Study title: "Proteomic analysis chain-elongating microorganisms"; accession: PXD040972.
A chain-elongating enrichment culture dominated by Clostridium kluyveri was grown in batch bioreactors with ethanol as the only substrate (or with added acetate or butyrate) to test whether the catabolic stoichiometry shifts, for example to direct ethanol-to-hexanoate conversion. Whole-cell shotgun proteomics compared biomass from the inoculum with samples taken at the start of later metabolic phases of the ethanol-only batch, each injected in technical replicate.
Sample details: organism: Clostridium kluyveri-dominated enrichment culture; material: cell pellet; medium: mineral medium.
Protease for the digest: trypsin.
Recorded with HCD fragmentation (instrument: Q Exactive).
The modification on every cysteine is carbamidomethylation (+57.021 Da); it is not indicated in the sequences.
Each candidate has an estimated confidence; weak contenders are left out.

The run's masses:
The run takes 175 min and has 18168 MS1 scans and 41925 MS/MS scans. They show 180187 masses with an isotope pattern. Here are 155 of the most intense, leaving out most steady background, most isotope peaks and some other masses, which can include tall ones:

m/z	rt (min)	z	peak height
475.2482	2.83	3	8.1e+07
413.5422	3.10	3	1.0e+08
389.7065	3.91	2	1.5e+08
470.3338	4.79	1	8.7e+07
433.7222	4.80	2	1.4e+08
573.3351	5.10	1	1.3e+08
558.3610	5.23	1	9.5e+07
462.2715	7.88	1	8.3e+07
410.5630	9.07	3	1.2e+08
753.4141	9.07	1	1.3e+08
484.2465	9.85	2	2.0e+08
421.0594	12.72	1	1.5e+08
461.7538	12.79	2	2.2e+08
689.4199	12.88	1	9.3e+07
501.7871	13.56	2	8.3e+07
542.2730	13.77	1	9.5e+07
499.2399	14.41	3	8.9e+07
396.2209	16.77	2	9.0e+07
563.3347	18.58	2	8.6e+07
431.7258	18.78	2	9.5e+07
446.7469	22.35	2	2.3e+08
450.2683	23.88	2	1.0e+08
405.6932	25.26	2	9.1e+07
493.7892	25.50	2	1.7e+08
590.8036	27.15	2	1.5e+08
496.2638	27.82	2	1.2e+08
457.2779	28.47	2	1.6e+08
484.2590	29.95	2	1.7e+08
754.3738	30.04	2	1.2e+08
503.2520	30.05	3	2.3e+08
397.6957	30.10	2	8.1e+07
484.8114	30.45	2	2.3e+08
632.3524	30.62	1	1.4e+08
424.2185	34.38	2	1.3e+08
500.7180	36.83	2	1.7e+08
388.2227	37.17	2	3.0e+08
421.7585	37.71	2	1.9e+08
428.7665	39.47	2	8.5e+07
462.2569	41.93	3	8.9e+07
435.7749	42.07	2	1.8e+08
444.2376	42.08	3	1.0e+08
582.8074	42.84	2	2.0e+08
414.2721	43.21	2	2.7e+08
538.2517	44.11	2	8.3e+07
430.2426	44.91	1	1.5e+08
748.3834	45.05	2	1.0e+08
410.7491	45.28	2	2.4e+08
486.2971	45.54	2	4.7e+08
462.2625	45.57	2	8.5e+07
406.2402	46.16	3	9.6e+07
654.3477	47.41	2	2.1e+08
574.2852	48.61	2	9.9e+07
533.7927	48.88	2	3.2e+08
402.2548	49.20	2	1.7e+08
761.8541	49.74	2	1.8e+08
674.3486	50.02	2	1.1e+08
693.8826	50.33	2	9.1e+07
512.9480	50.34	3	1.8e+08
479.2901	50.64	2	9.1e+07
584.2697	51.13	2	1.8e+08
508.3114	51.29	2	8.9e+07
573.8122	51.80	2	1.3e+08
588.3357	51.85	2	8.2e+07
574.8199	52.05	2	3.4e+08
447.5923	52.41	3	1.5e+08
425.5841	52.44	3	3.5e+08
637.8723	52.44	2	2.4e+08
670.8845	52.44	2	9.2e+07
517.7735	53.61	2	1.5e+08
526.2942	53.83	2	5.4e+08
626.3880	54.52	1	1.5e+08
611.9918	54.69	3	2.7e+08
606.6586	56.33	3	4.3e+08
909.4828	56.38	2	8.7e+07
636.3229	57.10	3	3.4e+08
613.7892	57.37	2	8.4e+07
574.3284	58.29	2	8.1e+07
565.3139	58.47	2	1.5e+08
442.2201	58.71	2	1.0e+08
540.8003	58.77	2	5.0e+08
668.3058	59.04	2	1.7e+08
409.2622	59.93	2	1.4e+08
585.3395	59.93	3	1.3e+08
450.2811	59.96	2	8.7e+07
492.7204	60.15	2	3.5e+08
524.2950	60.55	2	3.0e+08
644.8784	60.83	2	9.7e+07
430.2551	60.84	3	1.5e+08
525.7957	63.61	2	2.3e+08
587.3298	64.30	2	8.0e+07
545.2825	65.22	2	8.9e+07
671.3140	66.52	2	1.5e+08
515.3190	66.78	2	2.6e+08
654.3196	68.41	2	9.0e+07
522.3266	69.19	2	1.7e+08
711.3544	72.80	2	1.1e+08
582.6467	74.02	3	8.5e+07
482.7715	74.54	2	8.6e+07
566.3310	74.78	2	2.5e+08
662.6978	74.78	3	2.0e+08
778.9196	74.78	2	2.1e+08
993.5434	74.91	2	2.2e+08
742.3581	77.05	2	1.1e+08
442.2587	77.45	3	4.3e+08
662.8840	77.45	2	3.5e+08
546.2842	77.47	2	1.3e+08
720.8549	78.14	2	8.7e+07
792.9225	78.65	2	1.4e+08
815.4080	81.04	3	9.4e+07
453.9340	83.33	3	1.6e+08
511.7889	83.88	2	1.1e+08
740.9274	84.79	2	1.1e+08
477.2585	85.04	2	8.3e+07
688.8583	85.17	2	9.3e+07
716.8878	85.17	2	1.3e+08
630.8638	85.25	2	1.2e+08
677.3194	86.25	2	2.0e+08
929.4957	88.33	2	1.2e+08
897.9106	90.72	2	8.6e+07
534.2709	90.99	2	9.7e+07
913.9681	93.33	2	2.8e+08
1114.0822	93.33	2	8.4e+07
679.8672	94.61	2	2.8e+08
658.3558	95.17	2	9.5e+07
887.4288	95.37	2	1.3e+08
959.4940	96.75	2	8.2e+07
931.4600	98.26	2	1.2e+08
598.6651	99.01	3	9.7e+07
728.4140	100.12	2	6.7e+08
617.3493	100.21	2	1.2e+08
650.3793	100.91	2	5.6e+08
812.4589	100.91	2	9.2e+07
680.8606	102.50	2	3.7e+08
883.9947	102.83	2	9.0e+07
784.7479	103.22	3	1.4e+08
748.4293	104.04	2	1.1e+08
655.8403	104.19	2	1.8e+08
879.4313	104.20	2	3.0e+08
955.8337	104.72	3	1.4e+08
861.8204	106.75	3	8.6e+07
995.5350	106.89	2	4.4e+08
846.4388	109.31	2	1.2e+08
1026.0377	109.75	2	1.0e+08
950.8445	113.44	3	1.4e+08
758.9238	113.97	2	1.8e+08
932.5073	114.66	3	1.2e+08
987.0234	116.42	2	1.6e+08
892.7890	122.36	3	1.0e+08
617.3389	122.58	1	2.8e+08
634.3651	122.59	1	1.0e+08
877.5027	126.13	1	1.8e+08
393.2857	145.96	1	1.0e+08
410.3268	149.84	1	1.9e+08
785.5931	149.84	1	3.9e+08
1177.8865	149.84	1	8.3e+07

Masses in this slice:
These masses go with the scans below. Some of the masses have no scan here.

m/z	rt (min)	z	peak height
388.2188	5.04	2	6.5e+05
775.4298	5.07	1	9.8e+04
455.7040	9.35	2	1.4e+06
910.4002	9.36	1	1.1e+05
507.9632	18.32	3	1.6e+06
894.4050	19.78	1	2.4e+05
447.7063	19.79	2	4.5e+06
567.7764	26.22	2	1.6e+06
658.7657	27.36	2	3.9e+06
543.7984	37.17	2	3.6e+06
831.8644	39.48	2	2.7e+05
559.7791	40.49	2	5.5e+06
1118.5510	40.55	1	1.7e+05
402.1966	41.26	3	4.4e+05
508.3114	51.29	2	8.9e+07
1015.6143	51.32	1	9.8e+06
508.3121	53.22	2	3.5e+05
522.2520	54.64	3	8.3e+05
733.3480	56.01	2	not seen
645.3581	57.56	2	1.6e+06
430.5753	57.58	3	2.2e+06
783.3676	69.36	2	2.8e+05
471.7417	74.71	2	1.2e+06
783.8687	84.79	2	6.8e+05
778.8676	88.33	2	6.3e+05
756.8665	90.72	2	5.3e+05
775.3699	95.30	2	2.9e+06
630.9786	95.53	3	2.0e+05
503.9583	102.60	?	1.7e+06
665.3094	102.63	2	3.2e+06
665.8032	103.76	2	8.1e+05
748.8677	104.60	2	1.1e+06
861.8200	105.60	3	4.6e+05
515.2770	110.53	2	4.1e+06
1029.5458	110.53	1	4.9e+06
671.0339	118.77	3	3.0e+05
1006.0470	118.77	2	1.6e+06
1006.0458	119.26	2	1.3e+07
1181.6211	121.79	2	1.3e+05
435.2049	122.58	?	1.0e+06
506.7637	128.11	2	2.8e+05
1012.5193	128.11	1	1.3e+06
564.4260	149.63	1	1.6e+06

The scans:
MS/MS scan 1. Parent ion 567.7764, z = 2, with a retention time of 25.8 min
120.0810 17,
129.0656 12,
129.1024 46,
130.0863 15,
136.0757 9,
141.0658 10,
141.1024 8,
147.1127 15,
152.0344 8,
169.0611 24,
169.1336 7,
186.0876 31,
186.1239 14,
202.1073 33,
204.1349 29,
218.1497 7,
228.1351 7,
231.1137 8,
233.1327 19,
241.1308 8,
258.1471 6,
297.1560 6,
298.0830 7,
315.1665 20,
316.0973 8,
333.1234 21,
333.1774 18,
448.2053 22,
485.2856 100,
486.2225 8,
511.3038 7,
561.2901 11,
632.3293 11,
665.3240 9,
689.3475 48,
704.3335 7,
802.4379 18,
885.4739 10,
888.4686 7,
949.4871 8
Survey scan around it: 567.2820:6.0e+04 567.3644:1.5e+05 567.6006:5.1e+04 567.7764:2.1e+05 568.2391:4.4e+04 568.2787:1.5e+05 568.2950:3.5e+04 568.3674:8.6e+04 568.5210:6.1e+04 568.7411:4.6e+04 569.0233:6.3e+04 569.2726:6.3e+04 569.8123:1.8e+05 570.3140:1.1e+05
Best candidate: GQM(ox)IGAIDEGK
Estimated confidence: high, 99%
Labelled peaks: 129.0656 int. GA, 129.1024 y1-H2O, 130.0863 y1-NH3, 147.1127 y1, 169.0611 b2-NH3, 186.0876 b2, 186.1239 y2-H2O, 204.1349 y2, 315.1665 y3-H2O, 316.0973 b3-NH3, 333.1234 b3, 333.1774 y3, 448.2053 y4, 561.2901 y5, 632.3293 y6, 689.3475 y7, 802.4379 y8, 885.4739 y9-CH4SO

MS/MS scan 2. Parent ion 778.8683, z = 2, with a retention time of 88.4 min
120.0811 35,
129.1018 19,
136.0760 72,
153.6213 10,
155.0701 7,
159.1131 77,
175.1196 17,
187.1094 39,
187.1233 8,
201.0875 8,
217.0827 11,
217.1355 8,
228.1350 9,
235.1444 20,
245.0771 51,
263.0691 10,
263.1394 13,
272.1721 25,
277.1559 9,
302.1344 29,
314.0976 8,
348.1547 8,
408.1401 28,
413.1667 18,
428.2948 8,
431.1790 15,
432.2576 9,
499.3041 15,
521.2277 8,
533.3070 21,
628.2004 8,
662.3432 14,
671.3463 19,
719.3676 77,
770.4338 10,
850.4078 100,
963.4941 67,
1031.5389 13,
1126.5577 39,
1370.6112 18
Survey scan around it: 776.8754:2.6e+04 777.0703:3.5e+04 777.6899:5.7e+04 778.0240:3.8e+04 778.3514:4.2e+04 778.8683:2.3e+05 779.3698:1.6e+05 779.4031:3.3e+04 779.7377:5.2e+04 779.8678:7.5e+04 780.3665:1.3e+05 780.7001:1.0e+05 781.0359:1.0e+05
Best candidate: SVDEYLMGETSLRG
Estimated confidence: high, 99%
Labelled peaks: 136.0760 Y immonium, 159.1131 a2, 187.1094 b2, 217.0827 int. DE-CO, 245.0771 int. DE, 277.1559 int. YL, 302.1344 b3, 408.1401 int. DEY, 413.1667 b4-H2O, 431.1790 b4, 432.2576 y4, 521.2277 int. DEYL, 533.3070 y5, 662.3432 y6, 719.3676 y7, 850.4078 y8, 963.4941 y9, 1126.5577 y10, 1370.6112 y12

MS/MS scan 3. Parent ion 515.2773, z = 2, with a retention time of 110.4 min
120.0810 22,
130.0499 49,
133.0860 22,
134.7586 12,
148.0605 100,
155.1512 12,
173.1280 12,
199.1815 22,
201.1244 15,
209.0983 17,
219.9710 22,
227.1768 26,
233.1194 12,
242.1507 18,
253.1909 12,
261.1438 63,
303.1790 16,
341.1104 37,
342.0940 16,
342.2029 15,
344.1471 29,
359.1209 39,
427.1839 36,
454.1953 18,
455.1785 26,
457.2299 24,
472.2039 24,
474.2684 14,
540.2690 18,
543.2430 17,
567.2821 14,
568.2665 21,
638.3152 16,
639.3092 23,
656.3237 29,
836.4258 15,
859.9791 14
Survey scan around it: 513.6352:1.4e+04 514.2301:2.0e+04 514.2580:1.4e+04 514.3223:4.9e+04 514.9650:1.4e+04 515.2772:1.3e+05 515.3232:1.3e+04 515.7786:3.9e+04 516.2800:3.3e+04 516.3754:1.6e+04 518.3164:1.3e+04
Best candidate: QDDILAIIE
Estimated confidence: high, 99%
Labelled peaks: 130.0499 y1-H2O, 148.0605 y1, 199.1815 int. IL-CO, 227.1768 int. IL, 261.1438 y2, 341.1104 b3-H2O, 342.0940 b3-NH3, 342.2029 int. DIL, 344.1471 int. DDI, 359.1209 b3, 454.1953 b4-H2O, 455.1785 b4-NH3, 457.2299 int. DDIL, 472.2039 b4, 567.2821 b5-H2O, 568.2665 b5-NH3, 638.3152 b6-H2O, 656.3237 b6

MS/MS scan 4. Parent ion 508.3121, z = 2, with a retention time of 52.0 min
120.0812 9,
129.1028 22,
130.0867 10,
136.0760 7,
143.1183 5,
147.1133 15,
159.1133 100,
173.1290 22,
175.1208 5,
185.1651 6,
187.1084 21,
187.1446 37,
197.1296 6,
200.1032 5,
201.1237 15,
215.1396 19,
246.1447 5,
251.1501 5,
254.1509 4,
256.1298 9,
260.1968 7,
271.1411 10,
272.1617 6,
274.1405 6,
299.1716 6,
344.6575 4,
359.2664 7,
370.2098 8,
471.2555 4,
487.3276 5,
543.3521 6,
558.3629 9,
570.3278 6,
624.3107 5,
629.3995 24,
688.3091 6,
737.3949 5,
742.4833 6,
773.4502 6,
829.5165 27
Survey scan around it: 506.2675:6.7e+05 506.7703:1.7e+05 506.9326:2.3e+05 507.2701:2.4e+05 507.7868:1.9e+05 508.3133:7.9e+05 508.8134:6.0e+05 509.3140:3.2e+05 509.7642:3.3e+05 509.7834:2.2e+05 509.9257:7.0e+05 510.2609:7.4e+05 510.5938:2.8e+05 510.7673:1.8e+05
Best candidate: SVSLAAQVIK
Estimated confidence: high, 99%
Labelled peaks: 129.1028 y1-H2O, 130.0867 y1-NH3, 147.1133 y1, 159.1133 a2, 173.1290 int. SL-CO, 187.1084 b2, 200.1032 int. AQ, 201.1237 int. SL, 246.1447 a3, 254.1509 int. SLA-H2O, 256.1298 b3-H2O, 260.1968 y2, 271.1411 int. AAQ, 272.1617 int. SLA, 274.1405 b3, 299.1716 int. AQV, 359.2664 y3, 370.2098 int. AAQV, 487.3276 y4, 558.3629 y5, 629.3995 y6, 742.4833 y7, 829.5165 y8

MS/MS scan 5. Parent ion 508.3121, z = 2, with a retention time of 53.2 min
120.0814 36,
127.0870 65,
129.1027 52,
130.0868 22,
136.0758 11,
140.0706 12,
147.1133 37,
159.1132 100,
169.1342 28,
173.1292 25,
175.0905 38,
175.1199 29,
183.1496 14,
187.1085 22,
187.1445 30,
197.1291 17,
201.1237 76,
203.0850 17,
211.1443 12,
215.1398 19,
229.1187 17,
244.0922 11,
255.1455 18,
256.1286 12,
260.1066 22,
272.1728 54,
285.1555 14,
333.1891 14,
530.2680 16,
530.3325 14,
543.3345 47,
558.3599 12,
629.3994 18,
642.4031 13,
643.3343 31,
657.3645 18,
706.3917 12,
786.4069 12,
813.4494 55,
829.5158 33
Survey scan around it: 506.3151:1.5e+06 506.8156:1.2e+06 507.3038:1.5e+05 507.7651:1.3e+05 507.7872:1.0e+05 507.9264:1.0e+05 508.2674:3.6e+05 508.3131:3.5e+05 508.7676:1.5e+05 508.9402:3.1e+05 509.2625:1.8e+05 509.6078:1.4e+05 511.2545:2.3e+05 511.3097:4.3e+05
The same precursor as scan 4. Recurring here: that scan's b2, y1, y5, y6 and y8.
Best candidate: SVSLAAQVIK
Estimated confidence: high, 99%
Labelled peaks: 129.1027 y1-H2O, 130.0868 y1-NH3, 147.1133 y1, 159.1132 a2, 187.1085 b2, 256.1286 b3-H2O, 558.3599 y5, 629.3994 y6, 657.3645 b7, 829.5158 y8

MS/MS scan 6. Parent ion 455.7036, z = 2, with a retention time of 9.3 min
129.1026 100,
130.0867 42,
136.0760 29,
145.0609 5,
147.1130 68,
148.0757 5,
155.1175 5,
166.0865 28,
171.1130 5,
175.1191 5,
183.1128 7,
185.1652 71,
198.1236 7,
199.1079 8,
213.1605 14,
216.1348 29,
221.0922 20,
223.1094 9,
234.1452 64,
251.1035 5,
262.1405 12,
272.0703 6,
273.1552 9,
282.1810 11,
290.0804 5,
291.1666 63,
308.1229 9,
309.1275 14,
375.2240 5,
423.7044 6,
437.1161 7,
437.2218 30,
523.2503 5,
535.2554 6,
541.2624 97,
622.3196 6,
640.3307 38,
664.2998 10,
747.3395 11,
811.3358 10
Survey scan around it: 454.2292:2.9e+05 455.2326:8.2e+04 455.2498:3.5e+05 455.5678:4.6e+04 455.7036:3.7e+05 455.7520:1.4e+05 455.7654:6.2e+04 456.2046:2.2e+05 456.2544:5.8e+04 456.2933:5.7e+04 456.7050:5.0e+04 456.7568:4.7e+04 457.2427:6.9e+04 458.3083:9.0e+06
Best candidate: VM(ox)ECIDK
Estimated confidence: high, 99%
Labelled peaks: 129.1026 y1-H2O, 130.0867 y1-NH3, 147.1130 y1, 183.1128 b2-CH4SO, 262.1405 y2, 375.2240 y3, 423.7044 precursor-CH4SO(2+), 535.2554 y4, 664.2998 y5, 747.3395 y6-CH4SO, 811.3358 y6

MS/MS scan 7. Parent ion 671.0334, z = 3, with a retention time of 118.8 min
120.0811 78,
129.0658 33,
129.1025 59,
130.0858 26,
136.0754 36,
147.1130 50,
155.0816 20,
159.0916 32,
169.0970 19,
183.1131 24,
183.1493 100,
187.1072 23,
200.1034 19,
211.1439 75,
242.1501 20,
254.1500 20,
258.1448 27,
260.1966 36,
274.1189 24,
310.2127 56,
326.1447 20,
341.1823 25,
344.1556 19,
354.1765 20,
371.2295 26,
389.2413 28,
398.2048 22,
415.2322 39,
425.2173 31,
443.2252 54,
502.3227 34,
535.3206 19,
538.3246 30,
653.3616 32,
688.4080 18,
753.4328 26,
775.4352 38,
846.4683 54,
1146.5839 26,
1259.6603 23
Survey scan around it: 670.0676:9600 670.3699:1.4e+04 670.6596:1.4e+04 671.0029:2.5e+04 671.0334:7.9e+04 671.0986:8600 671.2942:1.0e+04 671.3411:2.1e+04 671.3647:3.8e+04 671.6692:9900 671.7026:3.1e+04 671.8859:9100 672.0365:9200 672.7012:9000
Best candidate: AGASGVPIVLDNAASWIELK
Estimated confidence: high, 99%
Labelled peaks: 129.0658 b2, 129.1025 y1-H2O, 130.0858 y1-NH3, 147.1130 y1, 159.0916 W immonium, 183.1493 int. PI-CO, 200.1034 b3, 211.1439 int. PI, 254.1500 int. GVP, 260.1966 y2, 274.1189 int. SW, 310.2127 int. VPI, 326.1447 b5-H2O, 341.1823 int. SGVP, 344.1556 b5, 371.2295 y3-H2O, 389.2413 y3, 415.2322 y7-NH3(2+), 425.2173 b6-H2O, 443.2252 b6, 502.3227 y4, 538.3246 int. PIVLD, 653.3616 b8, 688.4080 y5, 775.4352 y6, 846.4683 y7, 1146.5839 y10, 1259.6603 y11

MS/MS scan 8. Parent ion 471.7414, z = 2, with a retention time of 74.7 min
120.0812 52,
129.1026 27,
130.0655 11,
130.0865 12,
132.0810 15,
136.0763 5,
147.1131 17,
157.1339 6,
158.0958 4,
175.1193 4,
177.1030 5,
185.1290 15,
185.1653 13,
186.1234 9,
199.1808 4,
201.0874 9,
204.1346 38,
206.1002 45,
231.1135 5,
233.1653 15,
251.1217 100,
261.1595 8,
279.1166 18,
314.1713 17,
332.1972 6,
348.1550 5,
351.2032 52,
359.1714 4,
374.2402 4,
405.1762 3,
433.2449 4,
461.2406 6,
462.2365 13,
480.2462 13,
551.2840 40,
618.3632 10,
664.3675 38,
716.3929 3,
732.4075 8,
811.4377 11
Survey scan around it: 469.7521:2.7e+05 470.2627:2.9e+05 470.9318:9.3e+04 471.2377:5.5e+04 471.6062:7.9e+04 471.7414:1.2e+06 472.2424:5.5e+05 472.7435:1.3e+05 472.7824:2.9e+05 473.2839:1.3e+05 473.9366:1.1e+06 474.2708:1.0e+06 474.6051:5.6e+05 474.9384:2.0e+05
Best candidate: MFIAEFGK
Estimated confidence: high, 99%
Labelled peaks: 120.0812 F immonium, 129.1026 y1-H2O, 130.0865 y1-NH3, 147.1131 y1, 157.1339 int. IA-CO, 185.1290 int. IA, 186.1234 y2-H2O, 201.0874 int. AE, 204.1346 y2, 233.1653 int. FI-CO, 251.1217 a2, 261.1595 int. FI, 279.1166 b2, 314.1713 int. IAE, 332.1972 int. FIA, 348.1550 int. AEF, 351.2032 y3, 405.1762 int. AEFG, 461.2406 int. FIAE, 462.2365 y4-H2O, 480.2462 y4, 551.2840 y5, 664.3675 y6, 811.4377 y7

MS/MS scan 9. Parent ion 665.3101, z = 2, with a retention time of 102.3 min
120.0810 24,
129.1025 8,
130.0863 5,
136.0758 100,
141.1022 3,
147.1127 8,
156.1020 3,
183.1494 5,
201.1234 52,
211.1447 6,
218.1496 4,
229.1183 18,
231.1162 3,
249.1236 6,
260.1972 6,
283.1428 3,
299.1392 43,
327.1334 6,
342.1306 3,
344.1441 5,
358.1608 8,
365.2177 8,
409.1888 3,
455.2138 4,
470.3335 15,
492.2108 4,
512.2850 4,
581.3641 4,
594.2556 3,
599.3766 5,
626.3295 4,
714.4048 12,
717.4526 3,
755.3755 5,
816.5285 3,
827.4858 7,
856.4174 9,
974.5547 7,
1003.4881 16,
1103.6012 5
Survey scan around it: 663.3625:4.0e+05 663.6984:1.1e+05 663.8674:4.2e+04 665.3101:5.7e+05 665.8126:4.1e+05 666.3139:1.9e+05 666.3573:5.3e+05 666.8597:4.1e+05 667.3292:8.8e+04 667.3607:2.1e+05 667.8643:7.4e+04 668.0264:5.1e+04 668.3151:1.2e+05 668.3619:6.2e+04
Best candidate: YYFTENFFAK
Estimated confidence: high, 99%
Labelled peaks: 120.0810 F immonium, 129.1025 y1-H2O, 130.0863 y1-NH3, 136.0758 Y immonium, 147.1127 y1, 201.1234 y2-NH3, 218.1496 y2, 249.1236 int. FT, 299.1392 a2, 327.1334 b2, 365.2177 y3, 409.1888 int. NFF, 492.2108 int. FTEN, 512.2850 y4, 626.3295 y5, 755.3755 y6, 856.4174 y7, 1003.4881 y8

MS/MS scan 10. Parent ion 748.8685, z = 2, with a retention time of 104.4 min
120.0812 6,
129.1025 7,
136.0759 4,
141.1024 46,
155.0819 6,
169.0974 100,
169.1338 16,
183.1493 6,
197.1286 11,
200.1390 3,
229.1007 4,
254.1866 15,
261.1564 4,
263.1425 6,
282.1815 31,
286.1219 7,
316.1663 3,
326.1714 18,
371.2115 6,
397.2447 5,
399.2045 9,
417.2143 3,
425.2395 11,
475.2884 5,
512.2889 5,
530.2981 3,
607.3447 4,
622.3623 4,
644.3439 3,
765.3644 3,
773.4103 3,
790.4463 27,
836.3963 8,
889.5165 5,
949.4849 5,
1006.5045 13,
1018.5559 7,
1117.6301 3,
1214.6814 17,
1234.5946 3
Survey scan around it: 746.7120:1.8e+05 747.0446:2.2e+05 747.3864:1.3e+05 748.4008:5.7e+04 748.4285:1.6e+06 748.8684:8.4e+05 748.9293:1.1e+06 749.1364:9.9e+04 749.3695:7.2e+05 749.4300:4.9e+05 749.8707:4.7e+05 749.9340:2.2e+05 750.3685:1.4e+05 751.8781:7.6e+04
Best candidate: KYDCVVAIGPMIM
Estimated confidence: fairly high, 90%
Labelled peaks: 136.0759 Y immonium, 263.1425 y2, 765.3644 b6, 836.3963 b7, 949.4849 b8, 1006.5045 b9, 1234.5946 b11

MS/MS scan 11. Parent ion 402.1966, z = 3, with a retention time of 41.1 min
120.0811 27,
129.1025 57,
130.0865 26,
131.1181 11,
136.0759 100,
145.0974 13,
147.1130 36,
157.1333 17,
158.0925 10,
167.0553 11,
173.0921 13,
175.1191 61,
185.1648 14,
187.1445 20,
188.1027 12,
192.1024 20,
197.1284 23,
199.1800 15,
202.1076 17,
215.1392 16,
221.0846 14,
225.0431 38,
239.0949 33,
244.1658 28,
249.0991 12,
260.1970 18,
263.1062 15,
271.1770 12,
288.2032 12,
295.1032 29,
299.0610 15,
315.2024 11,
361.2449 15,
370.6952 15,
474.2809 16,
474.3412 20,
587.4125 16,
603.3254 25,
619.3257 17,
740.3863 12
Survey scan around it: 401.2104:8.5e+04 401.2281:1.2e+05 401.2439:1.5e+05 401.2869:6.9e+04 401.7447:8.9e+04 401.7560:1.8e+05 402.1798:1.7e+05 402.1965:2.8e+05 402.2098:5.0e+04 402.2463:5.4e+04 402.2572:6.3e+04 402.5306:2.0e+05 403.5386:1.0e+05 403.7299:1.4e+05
Best candidate: FTTDHEWLR
Estimated confidence: fairly high, 95%
Labelled peaks: 120.0811 F immonium, 158.0925 y1-NH3, 175.1191 y1, 271.1770 y2-NH3, 288.2032 y2, 370.6952 y5(2+), 474.2809 y3, 603.3254 y4, 740.3863 y5

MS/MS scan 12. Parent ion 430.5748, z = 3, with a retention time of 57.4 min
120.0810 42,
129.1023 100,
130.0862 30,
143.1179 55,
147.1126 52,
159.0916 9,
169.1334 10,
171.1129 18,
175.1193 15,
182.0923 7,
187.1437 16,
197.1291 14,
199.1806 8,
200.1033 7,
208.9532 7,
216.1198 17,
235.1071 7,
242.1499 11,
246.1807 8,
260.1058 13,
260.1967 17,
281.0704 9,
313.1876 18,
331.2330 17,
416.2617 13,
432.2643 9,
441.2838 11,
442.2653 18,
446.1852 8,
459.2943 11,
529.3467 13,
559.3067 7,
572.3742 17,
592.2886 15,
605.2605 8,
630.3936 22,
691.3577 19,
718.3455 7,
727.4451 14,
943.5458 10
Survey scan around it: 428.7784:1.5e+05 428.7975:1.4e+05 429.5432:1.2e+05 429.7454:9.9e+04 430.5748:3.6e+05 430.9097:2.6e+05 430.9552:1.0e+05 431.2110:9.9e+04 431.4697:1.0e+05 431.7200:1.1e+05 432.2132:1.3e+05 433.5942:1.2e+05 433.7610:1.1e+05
Best candidate: MSKEEIIQAIK
Estimated confidence: high, 99%
Labelled peaks: 129.1023 y1-H2O, 130.0862 y1-NH3, 147.1126 y1, 260.1967 y2, 313.1876 int. IQA, 331.2330 y3, 441.2838 y4-H2O, 442.2653 y4-NH3, 459.2943 y4, 572.3742 y5, 605.2605 b5, 718.3455 b6, 943.5458 y8

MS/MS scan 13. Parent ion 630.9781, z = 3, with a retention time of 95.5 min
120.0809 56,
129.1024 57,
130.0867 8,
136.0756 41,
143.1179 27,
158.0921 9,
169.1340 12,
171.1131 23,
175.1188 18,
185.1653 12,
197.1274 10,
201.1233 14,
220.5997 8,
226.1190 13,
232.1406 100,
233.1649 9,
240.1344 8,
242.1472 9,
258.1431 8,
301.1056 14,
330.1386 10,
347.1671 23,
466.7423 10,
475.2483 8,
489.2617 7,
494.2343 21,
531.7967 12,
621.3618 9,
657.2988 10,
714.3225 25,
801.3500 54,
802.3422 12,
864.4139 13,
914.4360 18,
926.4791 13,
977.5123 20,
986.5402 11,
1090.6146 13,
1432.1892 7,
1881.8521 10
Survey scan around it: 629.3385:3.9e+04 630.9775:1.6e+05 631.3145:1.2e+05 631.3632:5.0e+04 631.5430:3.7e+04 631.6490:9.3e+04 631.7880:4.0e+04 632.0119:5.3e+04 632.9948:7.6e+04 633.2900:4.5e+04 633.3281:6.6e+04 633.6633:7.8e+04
Best candidate: KETDKFDILSGYFN(deam)GR
Estimated confidence: high, 99%
Labelled peaks: 120.0809 F immonium, 136.0756 Y immonium, 158.0921 y1-NH3, 175.1188 y1, 201.1233 int. LS, 232.1406 y2, 240.1344 b2-H2O, 258.1431 b2, 330.1386 y3-NH3, 347.1671 y3, 494.2343 y4, 657.2988 y5, 714.3225 y6, 801.3500 y7, 864.4139 b7, 914.4360 y8

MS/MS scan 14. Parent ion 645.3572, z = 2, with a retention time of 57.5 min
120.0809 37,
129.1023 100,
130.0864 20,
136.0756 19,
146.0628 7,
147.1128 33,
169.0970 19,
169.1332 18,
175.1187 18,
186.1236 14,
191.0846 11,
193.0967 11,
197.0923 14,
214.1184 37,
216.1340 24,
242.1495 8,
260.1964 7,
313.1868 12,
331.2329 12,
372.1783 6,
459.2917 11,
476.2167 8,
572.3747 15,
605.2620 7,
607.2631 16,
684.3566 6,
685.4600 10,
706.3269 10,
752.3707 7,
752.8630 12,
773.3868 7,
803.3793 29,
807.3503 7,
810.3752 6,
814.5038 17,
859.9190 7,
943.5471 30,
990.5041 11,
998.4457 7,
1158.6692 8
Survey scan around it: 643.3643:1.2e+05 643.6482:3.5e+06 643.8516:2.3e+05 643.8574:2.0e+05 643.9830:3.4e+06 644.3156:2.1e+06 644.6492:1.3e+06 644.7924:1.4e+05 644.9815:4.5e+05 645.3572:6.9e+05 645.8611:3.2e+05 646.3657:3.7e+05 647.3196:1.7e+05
The same neutral mass as scan 12, in a different charge state and at about the same time. The peaks in common include scan 12's b5, y1, y2, y3, y4, y5 and y8.
Best candidate: MSKEEIIQAIK
Estimated confidence: high, 99%
Labelled peaks: 129.1023 y1-H2O, 130.0864 y1-NH3, 147.1128 y1, 191.0846 a2, 260.1964 y2, 313.1868 int. IQA, 331.2329 y3, 372.1783 int. EEI, 459.2917 y4, 476.2167 b4, 572.3747 y5, 605.2620 b5, 685.4600 y6, 814.5038 y7, 943.5471 y8, 1158.6692 y10

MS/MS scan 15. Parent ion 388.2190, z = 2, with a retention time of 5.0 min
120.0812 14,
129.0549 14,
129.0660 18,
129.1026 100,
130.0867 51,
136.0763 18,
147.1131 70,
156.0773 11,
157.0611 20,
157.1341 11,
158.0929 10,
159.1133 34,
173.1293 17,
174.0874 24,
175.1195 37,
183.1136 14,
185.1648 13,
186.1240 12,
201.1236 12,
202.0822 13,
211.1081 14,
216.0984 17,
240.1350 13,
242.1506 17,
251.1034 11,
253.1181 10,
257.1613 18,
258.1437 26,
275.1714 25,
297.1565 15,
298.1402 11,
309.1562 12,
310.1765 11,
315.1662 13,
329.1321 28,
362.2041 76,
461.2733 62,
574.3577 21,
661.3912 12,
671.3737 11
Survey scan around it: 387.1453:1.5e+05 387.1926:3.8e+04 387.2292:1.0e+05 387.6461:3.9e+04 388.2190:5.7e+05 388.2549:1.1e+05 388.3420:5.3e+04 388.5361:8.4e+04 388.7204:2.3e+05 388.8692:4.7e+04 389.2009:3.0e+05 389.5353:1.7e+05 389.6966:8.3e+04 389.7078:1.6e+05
Best candidate: NSLVSQK
Estimated confidence: fairly high, 95%
Labelled peaks: 129.1026 y1-H2O, 130.0867 y1-NH3, 147.1131 y1, 173.1293 int. SL-CO, 174.0874 a2, 183.1136 int. SL-H2O, 201.1236 int. SL, 202.0822 b2, 216.0984 int. SQ, 257.1613 y2-H2O, 258.1437 y2-NH3, 275.1714 y2, 297.1565 b3-H2O, 298.1402 b3-NH3, 315.1662 b3, 362.2041 y3, 461.2733 y4, 574.3577 y5, 661.3912 y6

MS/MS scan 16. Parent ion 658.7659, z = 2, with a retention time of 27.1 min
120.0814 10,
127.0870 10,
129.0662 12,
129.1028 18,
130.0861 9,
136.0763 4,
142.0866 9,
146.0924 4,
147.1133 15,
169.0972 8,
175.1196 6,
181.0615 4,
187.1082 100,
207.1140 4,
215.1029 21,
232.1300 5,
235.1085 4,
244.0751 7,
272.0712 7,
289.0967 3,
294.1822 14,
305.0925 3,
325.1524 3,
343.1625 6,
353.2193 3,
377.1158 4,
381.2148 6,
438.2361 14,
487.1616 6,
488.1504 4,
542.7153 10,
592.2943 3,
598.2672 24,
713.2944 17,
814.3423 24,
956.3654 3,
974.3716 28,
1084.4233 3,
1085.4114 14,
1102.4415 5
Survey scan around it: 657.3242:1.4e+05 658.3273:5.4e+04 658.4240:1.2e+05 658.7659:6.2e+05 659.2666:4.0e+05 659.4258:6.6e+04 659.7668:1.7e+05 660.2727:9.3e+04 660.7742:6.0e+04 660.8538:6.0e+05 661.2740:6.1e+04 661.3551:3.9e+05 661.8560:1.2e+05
Best candidate: DVQCTDCGSFK
Estimated confidence: high, 99%
Labelled peaks: 120.0814 F immonium, 129.1028 y1-H2O, 130.0861 y1-NH3, 147.1133 y1, 187.1082 a2, 207.1140 int. SF-CO, 215.1029 b2, 235.1085 int. SF, 289.0967 int. QC, 294.1822 y2, 305.0925 int. CGS, 325.1524 b3-H2O, 343.1625 b3, 377.1158 int. CTD, 381.2148 y3, 438.2361 y4, 542.7153 y9-H2O(2+), 598.2672 y5, 713.2944 y6, 814.3423 y7, 956.3654 y8-H2O, 974.3716 y8, 1084.4233 y9-H2O, 1085.4114 y9-NH3, 1102.4415 y9

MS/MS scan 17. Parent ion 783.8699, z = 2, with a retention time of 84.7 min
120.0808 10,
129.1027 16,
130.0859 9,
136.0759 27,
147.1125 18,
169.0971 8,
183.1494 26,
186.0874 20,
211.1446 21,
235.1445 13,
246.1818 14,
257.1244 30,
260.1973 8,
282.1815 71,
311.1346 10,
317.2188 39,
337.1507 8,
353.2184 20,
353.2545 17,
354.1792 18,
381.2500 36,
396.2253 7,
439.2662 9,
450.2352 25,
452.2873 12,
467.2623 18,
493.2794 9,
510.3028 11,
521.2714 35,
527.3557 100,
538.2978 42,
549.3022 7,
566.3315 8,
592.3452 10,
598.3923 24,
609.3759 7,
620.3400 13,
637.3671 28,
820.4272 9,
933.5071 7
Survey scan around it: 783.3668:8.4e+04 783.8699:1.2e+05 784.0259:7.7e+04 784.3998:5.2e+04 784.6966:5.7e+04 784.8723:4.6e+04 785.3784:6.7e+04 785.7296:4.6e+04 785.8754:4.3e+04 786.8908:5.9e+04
Best candidate: M(ox)NDQQLGSLMGDIK with an M+1 precursor
Estimated confidence: low, 50%
Not ruled out: other (low, 50%)
Labelled peaks: 129.1027 y1-H2O, 130.0859 y1-NH3, 147.1125 y1, 260.1973 y2, 467.2623 y9(2+), 820.4272 y8, 933.5071 y9

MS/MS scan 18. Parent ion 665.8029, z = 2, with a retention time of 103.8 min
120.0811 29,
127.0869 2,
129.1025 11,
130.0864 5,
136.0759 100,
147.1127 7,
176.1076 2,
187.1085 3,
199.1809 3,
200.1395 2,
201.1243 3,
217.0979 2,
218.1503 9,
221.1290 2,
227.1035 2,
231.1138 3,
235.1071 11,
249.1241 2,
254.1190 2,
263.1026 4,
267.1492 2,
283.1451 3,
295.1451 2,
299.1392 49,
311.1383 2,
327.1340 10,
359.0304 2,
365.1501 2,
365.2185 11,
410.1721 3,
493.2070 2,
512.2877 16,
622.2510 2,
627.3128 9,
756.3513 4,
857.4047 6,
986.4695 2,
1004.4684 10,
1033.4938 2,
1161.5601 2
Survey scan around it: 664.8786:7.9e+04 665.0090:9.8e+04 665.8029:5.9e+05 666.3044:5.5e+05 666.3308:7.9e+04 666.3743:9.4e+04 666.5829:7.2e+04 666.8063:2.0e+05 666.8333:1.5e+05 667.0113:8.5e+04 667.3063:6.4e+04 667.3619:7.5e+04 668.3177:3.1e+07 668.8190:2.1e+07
Relative to scan 9, this peptide measures about 0.99 Da heavier. Shared peaks include scan 9's b2, y1, y2, y3 and y4. Shifted by that mass: that scan's y5 to 627.3128, y6 to 756.3513, y7 to 857.4047, y8 to 1004.4684.
Best candidate: YYFTEN(deam)FFAK
Estimated confidence: high, 99%
Labelled peaks: 120.0811 F immonium, 129.1025 y1-H2O, 130.0864 y1-NH3, 136.0759 Y immonium, 147.1127 y1, 200.1395 y2-H2O, 201.1243 y2-NH3, 218.1503 y2, 221.1290 int. FT-CO, 231.1138 int. FT-H2O, 235.1071 int. N(deam)F-CO, 249.1241 int. FT, 263.1026 int. N(deam)F, 267.1492 int. FF-CO, 283.1451 int. YF-CO, 295.1451 int. FF, 299.1392 a2, 311.1383 int. YF, 327.1340 b2, 365.2185 y3, 410.1721 int. N(deam)FF, 512.2877 y4, 627.3128 y5, 756.3513 y6, 857.4047 y7, 986.4695 y8-H2O, 1004.4684 y8

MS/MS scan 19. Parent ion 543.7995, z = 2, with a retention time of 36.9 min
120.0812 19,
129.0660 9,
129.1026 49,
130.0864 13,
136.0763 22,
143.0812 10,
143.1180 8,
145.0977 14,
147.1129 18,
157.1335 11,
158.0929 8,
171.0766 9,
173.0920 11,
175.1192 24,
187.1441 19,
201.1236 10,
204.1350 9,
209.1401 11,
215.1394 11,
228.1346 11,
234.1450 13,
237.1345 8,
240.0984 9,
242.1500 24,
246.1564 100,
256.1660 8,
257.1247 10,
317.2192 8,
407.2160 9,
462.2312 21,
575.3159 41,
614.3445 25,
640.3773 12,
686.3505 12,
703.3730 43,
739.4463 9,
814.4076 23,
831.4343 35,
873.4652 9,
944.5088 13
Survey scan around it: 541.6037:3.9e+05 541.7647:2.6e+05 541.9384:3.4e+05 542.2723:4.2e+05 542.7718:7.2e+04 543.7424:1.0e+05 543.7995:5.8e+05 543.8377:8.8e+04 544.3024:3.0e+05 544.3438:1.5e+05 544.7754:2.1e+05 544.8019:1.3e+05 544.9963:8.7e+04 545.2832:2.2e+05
Best candidate: AAIQQITDAR
Estimated confidence: high, 99%
Labelled peaks: 143.0812 b2, 158.0929 y1-NH3, 175.1192 y1, 187.1441 int. IT-CO, 215.1394 int. IT, 242.1500 int. IQ, 246.1564 y2, 256.1660 b3, 257.1247 int. QQ, 407.2160 y7-H2O(2+), 462.2312 y4, 575.3159 y5, 686.3505 y6-NH3, 703.3730 y6, 814.4076 y7-NH3, 831.4343 y7, 944.5088 y8

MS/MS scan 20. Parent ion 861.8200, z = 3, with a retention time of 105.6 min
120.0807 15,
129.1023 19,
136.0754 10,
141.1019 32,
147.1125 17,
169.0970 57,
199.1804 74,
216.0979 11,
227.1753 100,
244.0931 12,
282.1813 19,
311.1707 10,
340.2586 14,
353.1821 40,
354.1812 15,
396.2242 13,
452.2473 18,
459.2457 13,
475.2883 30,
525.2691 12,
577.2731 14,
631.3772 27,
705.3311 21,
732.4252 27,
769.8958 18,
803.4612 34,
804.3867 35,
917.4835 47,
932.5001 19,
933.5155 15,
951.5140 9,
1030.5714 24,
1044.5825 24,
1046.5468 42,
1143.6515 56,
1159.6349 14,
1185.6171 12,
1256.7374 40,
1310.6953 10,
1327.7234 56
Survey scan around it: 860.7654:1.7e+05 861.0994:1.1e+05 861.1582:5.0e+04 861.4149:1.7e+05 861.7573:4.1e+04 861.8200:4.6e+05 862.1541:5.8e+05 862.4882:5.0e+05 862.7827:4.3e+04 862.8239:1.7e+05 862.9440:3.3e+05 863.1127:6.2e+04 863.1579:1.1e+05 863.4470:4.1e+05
Best candidate: LLLPNVHEQVIPAINEATGVSQLK
Estimated confidence: high, 99%
Labelled peaks: 129.1023 y1-H2O, 141.1019 int. PA-CO, 147.1125 y1, 169.0970 int. PA, 199.1804 a2, 216.0979 int. SQ, 227.1753 b2, 244.0931 int. NE, 282.1813 int. IPA, 311.1707 int. PNV, 340.2586 b3, 396.2242 int. PAIN, 475.2883 y4, 525.2691 int. PAINE, 577.2731 int. PNVHE, 631.3772 y6, 705.3311 int. PNVHEQ, 732.4252 y7, 803.4612 y8, 932.5001 y9, 1044.5825 b9, 1046.5468 y10, 1143.6515 b10, 1159.6349 y11, 1256.7374 b11, 1310.6953 y13-NH3, 1327.7234 y13

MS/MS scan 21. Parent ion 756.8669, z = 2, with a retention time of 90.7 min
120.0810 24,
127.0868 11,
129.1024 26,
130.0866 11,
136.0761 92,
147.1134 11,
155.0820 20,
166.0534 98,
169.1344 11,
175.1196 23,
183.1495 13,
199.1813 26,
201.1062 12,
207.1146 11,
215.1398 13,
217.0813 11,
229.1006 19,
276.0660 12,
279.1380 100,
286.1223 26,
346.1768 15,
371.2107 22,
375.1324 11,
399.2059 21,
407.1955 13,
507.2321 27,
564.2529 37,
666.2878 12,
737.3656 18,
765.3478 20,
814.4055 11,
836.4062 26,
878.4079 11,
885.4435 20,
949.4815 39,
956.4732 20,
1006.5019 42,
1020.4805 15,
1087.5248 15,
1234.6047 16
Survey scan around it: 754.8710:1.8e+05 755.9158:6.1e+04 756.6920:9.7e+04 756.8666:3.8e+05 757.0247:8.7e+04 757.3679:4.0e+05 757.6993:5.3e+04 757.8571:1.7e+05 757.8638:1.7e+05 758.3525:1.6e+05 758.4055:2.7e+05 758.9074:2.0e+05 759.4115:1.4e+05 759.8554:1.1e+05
Compared with scan 10, the neutral mass is about 16.00 Da heavier. Shared peaks include that scan's b7, b8, b9 and b11. Shifted by that mass: that scan's y2 to 279.1380.
Best candidate: KYDCVVAIGPMIM(ox)
Estimated confidence: high, 99%
Labelled peaks: 127.0868 int. GP-CO, 136.0761 Y immonium, 155.0820 int. GP, 166.0534 y1, 201.1062 int. PM-CO, 215.1398 y2-CH4SO, 229.1006 int. PM, 276.0660 int. DC, 279.1380 y2, 286.1223 int. GPM, 375.1324 int. DCV, 399.2059 int. IGPM, 407.1955 b3, 507.2321 y4, 564.2529 y5, 666.2878 b5, 836.4062 b7, 949.4815 b8, 1006.5019 b9, 1234.6047 b11

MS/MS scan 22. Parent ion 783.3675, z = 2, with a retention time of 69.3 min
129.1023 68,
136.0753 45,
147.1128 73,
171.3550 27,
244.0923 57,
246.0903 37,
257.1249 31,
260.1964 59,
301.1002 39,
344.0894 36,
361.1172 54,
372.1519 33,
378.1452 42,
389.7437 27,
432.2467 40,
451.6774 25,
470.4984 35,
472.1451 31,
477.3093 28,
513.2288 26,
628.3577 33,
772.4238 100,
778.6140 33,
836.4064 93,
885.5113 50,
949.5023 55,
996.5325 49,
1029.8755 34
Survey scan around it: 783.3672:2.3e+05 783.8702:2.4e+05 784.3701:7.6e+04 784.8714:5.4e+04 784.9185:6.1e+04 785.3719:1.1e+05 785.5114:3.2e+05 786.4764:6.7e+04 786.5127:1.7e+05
Best candidate: MNDQQLGSLM(ox)GDIK
Estimated confidence: high, 99%
Labelled peaks: 129.1023 y1-H2O, 147.1128 y1, 246.0903 b2, 260.1964 y2, 344.0894 b3-NH3, 361.1172 b3, 372.1519 int. DQQ, 432.2467 y4, 472.1451 b4-NH3, 772.4238 y8-CH4SO, 949.5023 y9

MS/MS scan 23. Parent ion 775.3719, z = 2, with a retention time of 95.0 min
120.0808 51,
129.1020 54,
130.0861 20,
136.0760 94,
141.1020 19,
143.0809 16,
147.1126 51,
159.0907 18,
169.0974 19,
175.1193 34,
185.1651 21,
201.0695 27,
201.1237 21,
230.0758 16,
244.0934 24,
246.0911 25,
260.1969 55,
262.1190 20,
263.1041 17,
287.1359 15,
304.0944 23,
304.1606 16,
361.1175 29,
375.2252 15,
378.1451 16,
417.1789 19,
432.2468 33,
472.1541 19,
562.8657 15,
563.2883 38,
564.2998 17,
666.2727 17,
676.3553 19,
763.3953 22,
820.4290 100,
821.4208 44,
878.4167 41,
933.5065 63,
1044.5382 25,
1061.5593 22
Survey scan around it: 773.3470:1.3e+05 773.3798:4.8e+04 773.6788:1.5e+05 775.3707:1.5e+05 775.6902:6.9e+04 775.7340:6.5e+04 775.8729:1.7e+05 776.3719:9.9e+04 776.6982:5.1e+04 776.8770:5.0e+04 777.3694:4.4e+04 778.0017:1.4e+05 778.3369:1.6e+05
Compared with scan 22, the neutral mass is about 15.99 Da lighter. Shared peaks include scan 22's b2, b3, y1, y2 and y4. Shifted by that mass: scan 22's y9 to 933.5065.
Best candidate: MNDQQLGSLMGDIK
Estimated confidence: high, 99%
Labelled peaks: 129.1020 y1-H2O, 130.0861 y1-NH3, 147.1126 y1, 201.1237 int. SL, 230.0758 int. ND, 244.0934 int. DQ, 246.0911 b2, 260.1969 y2, 304.0944 int. MGD, 361.1175 b3, 375.2252 y3, 417.1789 int. LMGD, 432.2468 y4, 472.1541 b4-NH3, 563.2883 y5, 763.3953 y7, 820.4290 y8, 933.5065 y9, 1044.5382 y10-NH3, 1061.5593 y10

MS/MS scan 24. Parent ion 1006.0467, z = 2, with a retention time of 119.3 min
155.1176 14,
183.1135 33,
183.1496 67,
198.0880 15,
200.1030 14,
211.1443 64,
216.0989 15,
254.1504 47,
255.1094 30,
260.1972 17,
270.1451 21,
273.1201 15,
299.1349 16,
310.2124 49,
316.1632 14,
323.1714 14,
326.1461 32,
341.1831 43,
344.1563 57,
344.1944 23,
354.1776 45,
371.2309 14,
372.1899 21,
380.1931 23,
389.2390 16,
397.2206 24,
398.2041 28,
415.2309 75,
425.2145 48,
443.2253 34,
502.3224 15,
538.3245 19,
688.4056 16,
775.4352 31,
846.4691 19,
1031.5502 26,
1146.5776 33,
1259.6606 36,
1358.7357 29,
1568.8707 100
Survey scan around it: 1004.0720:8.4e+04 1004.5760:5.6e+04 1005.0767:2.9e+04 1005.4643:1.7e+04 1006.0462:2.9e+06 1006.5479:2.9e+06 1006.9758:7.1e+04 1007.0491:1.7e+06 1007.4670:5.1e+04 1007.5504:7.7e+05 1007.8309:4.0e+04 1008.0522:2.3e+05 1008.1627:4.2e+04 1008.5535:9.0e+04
Same neutral mass as scan 7, at another charge. The peaks in common include that scan's y2, y3, y4, y5, y6, y7, y10 and y11.
Best candidate: AGASGVPIVLDNAASWIELK
Estimated confidence: high, 99%
Labelled peaks: 183.1496 int. PI-CO, 198.0880 int. GAS-H2O, 200.1030 b3, 211.1443 int. PI, 216.0989 int. GAS, 254.1504 int. GVP, 260.1972 y2, 273.1201 int. GASG, 310.2124 int. VPI, 316.1632 a5, 326.1461 b5-H2O, 341.1831 int. SGVP, 344.1563 b5, 371.2309 y3-H2O, 389.2390 y3, 415.2309 a6, 425.2145 b6-H2O, 443.2253 b6, 502.3224 y4, 538.3245 int. PIVLD, 688.4056 y5, 775.4352 y6, 846.4691 y7, 1031.5502 y9, 1146.5776 y10, 1259.6606 y11, 1358.7357 y12, 1568.8707 y14

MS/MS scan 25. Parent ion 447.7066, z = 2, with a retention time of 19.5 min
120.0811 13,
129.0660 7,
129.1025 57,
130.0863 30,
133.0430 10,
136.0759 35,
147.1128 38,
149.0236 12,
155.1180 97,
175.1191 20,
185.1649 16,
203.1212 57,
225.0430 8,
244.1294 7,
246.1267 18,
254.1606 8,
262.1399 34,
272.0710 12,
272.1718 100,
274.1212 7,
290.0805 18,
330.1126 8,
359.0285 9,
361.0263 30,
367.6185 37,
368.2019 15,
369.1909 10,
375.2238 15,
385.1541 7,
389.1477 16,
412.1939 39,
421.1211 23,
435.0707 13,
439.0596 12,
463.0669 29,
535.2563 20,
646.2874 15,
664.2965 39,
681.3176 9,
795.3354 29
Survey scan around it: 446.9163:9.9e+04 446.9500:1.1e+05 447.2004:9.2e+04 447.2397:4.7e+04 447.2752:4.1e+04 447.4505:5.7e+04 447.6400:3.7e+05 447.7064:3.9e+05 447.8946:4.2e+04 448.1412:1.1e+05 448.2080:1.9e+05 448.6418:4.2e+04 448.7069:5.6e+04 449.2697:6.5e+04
Against scan 6, this peptide measures about 15.99 Da lighter. Shared peaks include scan 6's y1, y2, y3, y4 and y5. Shifted by that mass: that scan's y6 to 795.3354.
Best candidate: VMECIDK
Estimated confidence: high, 99%
Labelled peaks: 129.1025 y1-H2O, 130.0863 y1-NH3, 133.0430 C(cam) immonium, 147.1128 y1, 203.1212 a2, 244.1294 y2-H2O, 262.1399 y2, 375.2238 y3, 389.1477 int. CID, 421.1211 int. MEC, 535.2563 y4, 646.2874 y5-H2O, 664.2965 y5, 795.3354 y6

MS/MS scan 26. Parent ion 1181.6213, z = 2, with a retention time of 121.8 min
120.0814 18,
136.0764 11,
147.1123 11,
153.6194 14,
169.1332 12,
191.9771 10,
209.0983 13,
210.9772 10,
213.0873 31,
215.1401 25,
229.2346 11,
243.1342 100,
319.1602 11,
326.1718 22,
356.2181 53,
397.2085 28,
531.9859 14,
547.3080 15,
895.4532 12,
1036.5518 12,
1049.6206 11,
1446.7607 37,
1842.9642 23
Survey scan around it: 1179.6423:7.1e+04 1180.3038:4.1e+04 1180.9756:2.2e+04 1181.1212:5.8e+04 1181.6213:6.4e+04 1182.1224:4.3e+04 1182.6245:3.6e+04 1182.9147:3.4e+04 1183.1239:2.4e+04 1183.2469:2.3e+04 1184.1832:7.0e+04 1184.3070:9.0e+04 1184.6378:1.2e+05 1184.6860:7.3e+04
Best candidate: IELYPDIAPNTVNNFISLAEK with an M+1 precursor
Estimated confidence: fairly high, 90%
Labelled peaks: 120.0814 F immonium, 136.0764 Y immonium, 147.1123 y1, 213.0873 int. PD, 215.1401 a2, 243.1342 b2, 326.1718 int. PDI, 356.2181 b3, 397.2085 int. PDIA, 547.3080 y5, 1446.7607 y13, 1842.9642 y17

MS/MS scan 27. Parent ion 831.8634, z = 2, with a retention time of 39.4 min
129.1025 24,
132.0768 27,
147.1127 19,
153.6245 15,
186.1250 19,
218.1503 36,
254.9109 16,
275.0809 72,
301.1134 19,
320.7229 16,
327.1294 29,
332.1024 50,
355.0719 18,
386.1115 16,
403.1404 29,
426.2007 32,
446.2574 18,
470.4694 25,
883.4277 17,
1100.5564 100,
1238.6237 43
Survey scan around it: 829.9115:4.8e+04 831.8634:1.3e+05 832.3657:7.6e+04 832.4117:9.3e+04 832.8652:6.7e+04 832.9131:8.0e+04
Best candidate: NCGACPGDNATVLDAK
Estimated confidence: fairly high, 90%
Labelled peaks: 129.1025 y1-H2O, 147.1127 y1, 218.1503 y2, 275.0809 b2, 301.1134 int. DNA, 332.1024 b3, 386.1115 b4-NH3, 403.1404 b4, 446.2574 y4, 1100.5564 y11

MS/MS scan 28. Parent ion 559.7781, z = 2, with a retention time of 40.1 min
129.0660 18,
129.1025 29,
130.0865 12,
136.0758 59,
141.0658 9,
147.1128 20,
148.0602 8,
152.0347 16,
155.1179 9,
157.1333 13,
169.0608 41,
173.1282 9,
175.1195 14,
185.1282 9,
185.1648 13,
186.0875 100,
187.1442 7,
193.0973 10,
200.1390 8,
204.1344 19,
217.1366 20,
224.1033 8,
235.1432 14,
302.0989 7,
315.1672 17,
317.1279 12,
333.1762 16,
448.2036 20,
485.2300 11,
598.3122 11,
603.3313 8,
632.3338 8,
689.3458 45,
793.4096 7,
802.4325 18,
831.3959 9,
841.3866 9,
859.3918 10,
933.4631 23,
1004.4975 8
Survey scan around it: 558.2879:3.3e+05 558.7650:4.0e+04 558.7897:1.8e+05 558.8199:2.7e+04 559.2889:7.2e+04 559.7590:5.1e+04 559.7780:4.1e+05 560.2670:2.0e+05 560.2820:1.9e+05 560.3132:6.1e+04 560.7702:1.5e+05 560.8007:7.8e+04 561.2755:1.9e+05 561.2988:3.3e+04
Relative to scan 1, the neutral mass is about 16.00 Da lighter. Recurring here: scan 1's b2, y1, y2, y3, y4, y7 and y8. Moved by the same mass: that scan's b3 to 317.1279.
Best candidate: GQMIGAIDEGK
Estimated confidence: high, 99%
Labelled peaks: 129.0660 int. GA, 129.1025 y1-H2O, 130.0865 y1-NH3, 147.1128 y1, 157.1333 int. AI-CO, 169.0608 b2-NH3, 185.1282 int. AI, 186.0875 b2, 204.1344 y2, 302.0989 int. DEG, 315.1672 y3-H2O, 317.1279 b3, 333.1762 y3, 448.2036 y4, 689.3458 y7, 802.4325 y8, 933.4631 y9

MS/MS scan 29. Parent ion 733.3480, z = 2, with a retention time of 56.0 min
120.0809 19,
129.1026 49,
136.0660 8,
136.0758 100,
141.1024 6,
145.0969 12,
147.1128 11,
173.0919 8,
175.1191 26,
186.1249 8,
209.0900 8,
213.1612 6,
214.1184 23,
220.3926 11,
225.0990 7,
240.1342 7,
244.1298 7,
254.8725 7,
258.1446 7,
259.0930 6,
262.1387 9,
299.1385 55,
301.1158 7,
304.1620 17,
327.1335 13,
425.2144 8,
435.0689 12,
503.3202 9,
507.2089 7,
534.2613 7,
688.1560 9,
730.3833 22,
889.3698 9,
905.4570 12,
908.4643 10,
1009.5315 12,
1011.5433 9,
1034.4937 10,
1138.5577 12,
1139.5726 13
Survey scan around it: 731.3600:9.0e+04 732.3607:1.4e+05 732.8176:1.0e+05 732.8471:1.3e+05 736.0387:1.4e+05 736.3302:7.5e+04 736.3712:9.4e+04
Best candidate: YYETFEEIKDK with an M+1 precursor
Estimated confidence: high, 99%
Labelled peaks: 120.0809 F immonium, 129.1026 y1-H2O, 136.0758 Y immonium, 147.1128 y1, 244.1298 y2-H2O, 259.0930 int. EE, 262.1387 y2, 299.1385 a2, 327.1335 b2, 503.3202 y4, 507.2089 int. ETFE, 908.4643 y7, 1009.5315 y8, 1138.5577 y9

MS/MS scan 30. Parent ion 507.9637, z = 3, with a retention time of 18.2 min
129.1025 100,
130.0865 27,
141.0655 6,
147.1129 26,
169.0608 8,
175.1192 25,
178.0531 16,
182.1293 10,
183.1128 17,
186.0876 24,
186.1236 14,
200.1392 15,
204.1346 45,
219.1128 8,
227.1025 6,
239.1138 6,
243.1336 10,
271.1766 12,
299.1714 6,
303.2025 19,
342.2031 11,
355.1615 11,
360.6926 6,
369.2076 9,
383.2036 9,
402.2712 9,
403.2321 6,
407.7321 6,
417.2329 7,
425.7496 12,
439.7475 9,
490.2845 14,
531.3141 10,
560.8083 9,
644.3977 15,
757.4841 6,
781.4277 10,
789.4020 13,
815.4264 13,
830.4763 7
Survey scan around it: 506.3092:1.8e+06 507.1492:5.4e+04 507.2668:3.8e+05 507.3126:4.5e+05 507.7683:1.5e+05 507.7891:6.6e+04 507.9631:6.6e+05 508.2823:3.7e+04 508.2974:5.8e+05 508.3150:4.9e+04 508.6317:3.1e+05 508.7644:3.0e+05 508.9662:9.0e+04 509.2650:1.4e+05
Best candidate: KKEQNHLIEVVGK
Estimated confidence: medium, 75%
Not ruled out: other (very low, 25%)
Labelled peaks: 129.1025 b2(2+), 130.0865 y1-NH3, 147.1129 y1, 186.1236 y2-H2O, 204.1346 y2, 243.1336 int. IE, 303.2025 y3, 342.2031 int. IEV, 383.2036 b6(2+), 402.2712 y4, 439.7475 b7(2+), 531.3141 y5, 560.8083 b9(2+), 644.3977 y6, 757.4841 y7

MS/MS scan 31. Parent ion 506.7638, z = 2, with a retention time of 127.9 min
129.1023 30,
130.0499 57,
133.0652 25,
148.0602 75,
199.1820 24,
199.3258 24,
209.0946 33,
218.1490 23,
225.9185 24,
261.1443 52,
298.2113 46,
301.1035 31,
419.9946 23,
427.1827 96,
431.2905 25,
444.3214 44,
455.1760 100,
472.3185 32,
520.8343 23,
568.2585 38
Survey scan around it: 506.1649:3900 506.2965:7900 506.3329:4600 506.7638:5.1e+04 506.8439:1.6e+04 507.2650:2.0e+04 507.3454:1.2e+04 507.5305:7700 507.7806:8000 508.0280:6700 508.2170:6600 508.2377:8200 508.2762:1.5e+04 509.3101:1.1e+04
Compared with scan 3, the neutral mass is about 17.03 Da lighter. Recurring here: scan 3's y1 and y2. Moved by the same mass: scan 3's b4 to 455.1760.
Best candidate: (pyro)-QDDILAIIE
Estimated confidence: high, 99%
Labelled peaks: 130.0499 y1-H2O, 148.0602 y1, 261.1443 y2, 298.2113 int. ILA, 427.1827 a4, 455.1760 b4, 568.2585 b5

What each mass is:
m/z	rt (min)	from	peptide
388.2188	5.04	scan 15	NSLVSQK
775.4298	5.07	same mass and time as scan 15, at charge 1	NSLVSQK
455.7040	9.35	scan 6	VM(ox)ECIDK
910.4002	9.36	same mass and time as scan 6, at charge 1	VM(ox)ECIDK
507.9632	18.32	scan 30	KKEQNHLIEVVGK (uncertain)
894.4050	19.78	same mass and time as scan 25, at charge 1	VMECIDK
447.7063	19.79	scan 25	VMECIDK
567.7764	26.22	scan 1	GQM(ox)IGAIDEGK
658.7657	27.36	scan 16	DVQCTDCGSFK
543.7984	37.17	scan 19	AAIQQITDAR
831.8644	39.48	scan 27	NCGACPGDNATVLDAK
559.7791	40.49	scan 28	GQMIGAIDEGK
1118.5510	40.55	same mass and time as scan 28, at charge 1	GQMIGAIDEGK
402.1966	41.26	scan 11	FTTDHEWLR
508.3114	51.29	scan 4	SVSLAAQVIK
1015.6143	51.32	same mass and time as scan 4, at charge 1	SVSLAAQVIK
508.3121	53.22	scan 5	SVSLAAQVIK
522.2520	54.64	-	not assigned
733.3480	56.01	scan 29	YYETFEEIKDK with an M+1 precursor
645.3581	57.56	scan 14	MSKEEIIQAIK
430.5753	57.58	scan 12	MSKEEIIQAIK
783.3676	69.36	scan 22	MNDQQLGSLM(ox)GDIK
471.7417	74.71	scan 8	MFIAEFGK
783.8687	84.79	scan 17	M(ox)NDQQLGSLMGDIK with an M+1 precursor (uncertain)
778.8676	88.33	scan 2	SVDEYLMGETSLRG
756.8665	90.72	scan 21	KYDCVVAIGPMIM(ox)
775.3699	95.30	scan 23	MNDQQLGSLMGDIK
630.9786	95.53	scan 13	KETDKFDILSGYFN(deam)GR
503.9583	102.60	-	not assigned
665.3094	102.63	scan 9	YYFTENFFAK
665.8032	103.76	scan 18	YYFTEN(deam)FFAK
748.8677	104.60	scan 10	KYDCVVAIGPMIM
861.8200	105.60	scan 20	LLLPNVHEQVIPAINEATGVSQLK
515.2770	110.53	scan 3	QDDILAIIE
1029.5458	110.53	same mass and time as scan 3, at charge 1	QDDILAIIE
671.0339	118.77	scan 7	AGASGVPIVLDNAASWIELK
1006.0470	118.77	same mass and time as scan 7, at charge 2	AGASGVPIVLDNAASWIELK
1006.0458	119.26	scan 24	AGASGVPIVLDNAASWIELK
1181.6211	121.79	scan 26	IELYPDIAPNTVNNFISLAEK with an M+1 precursor
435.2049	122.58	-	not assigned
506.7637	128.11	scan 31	(pyro)-QDDILAIIE
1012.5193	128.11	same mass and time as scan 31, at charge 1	(pyro)-QDDILAIIE
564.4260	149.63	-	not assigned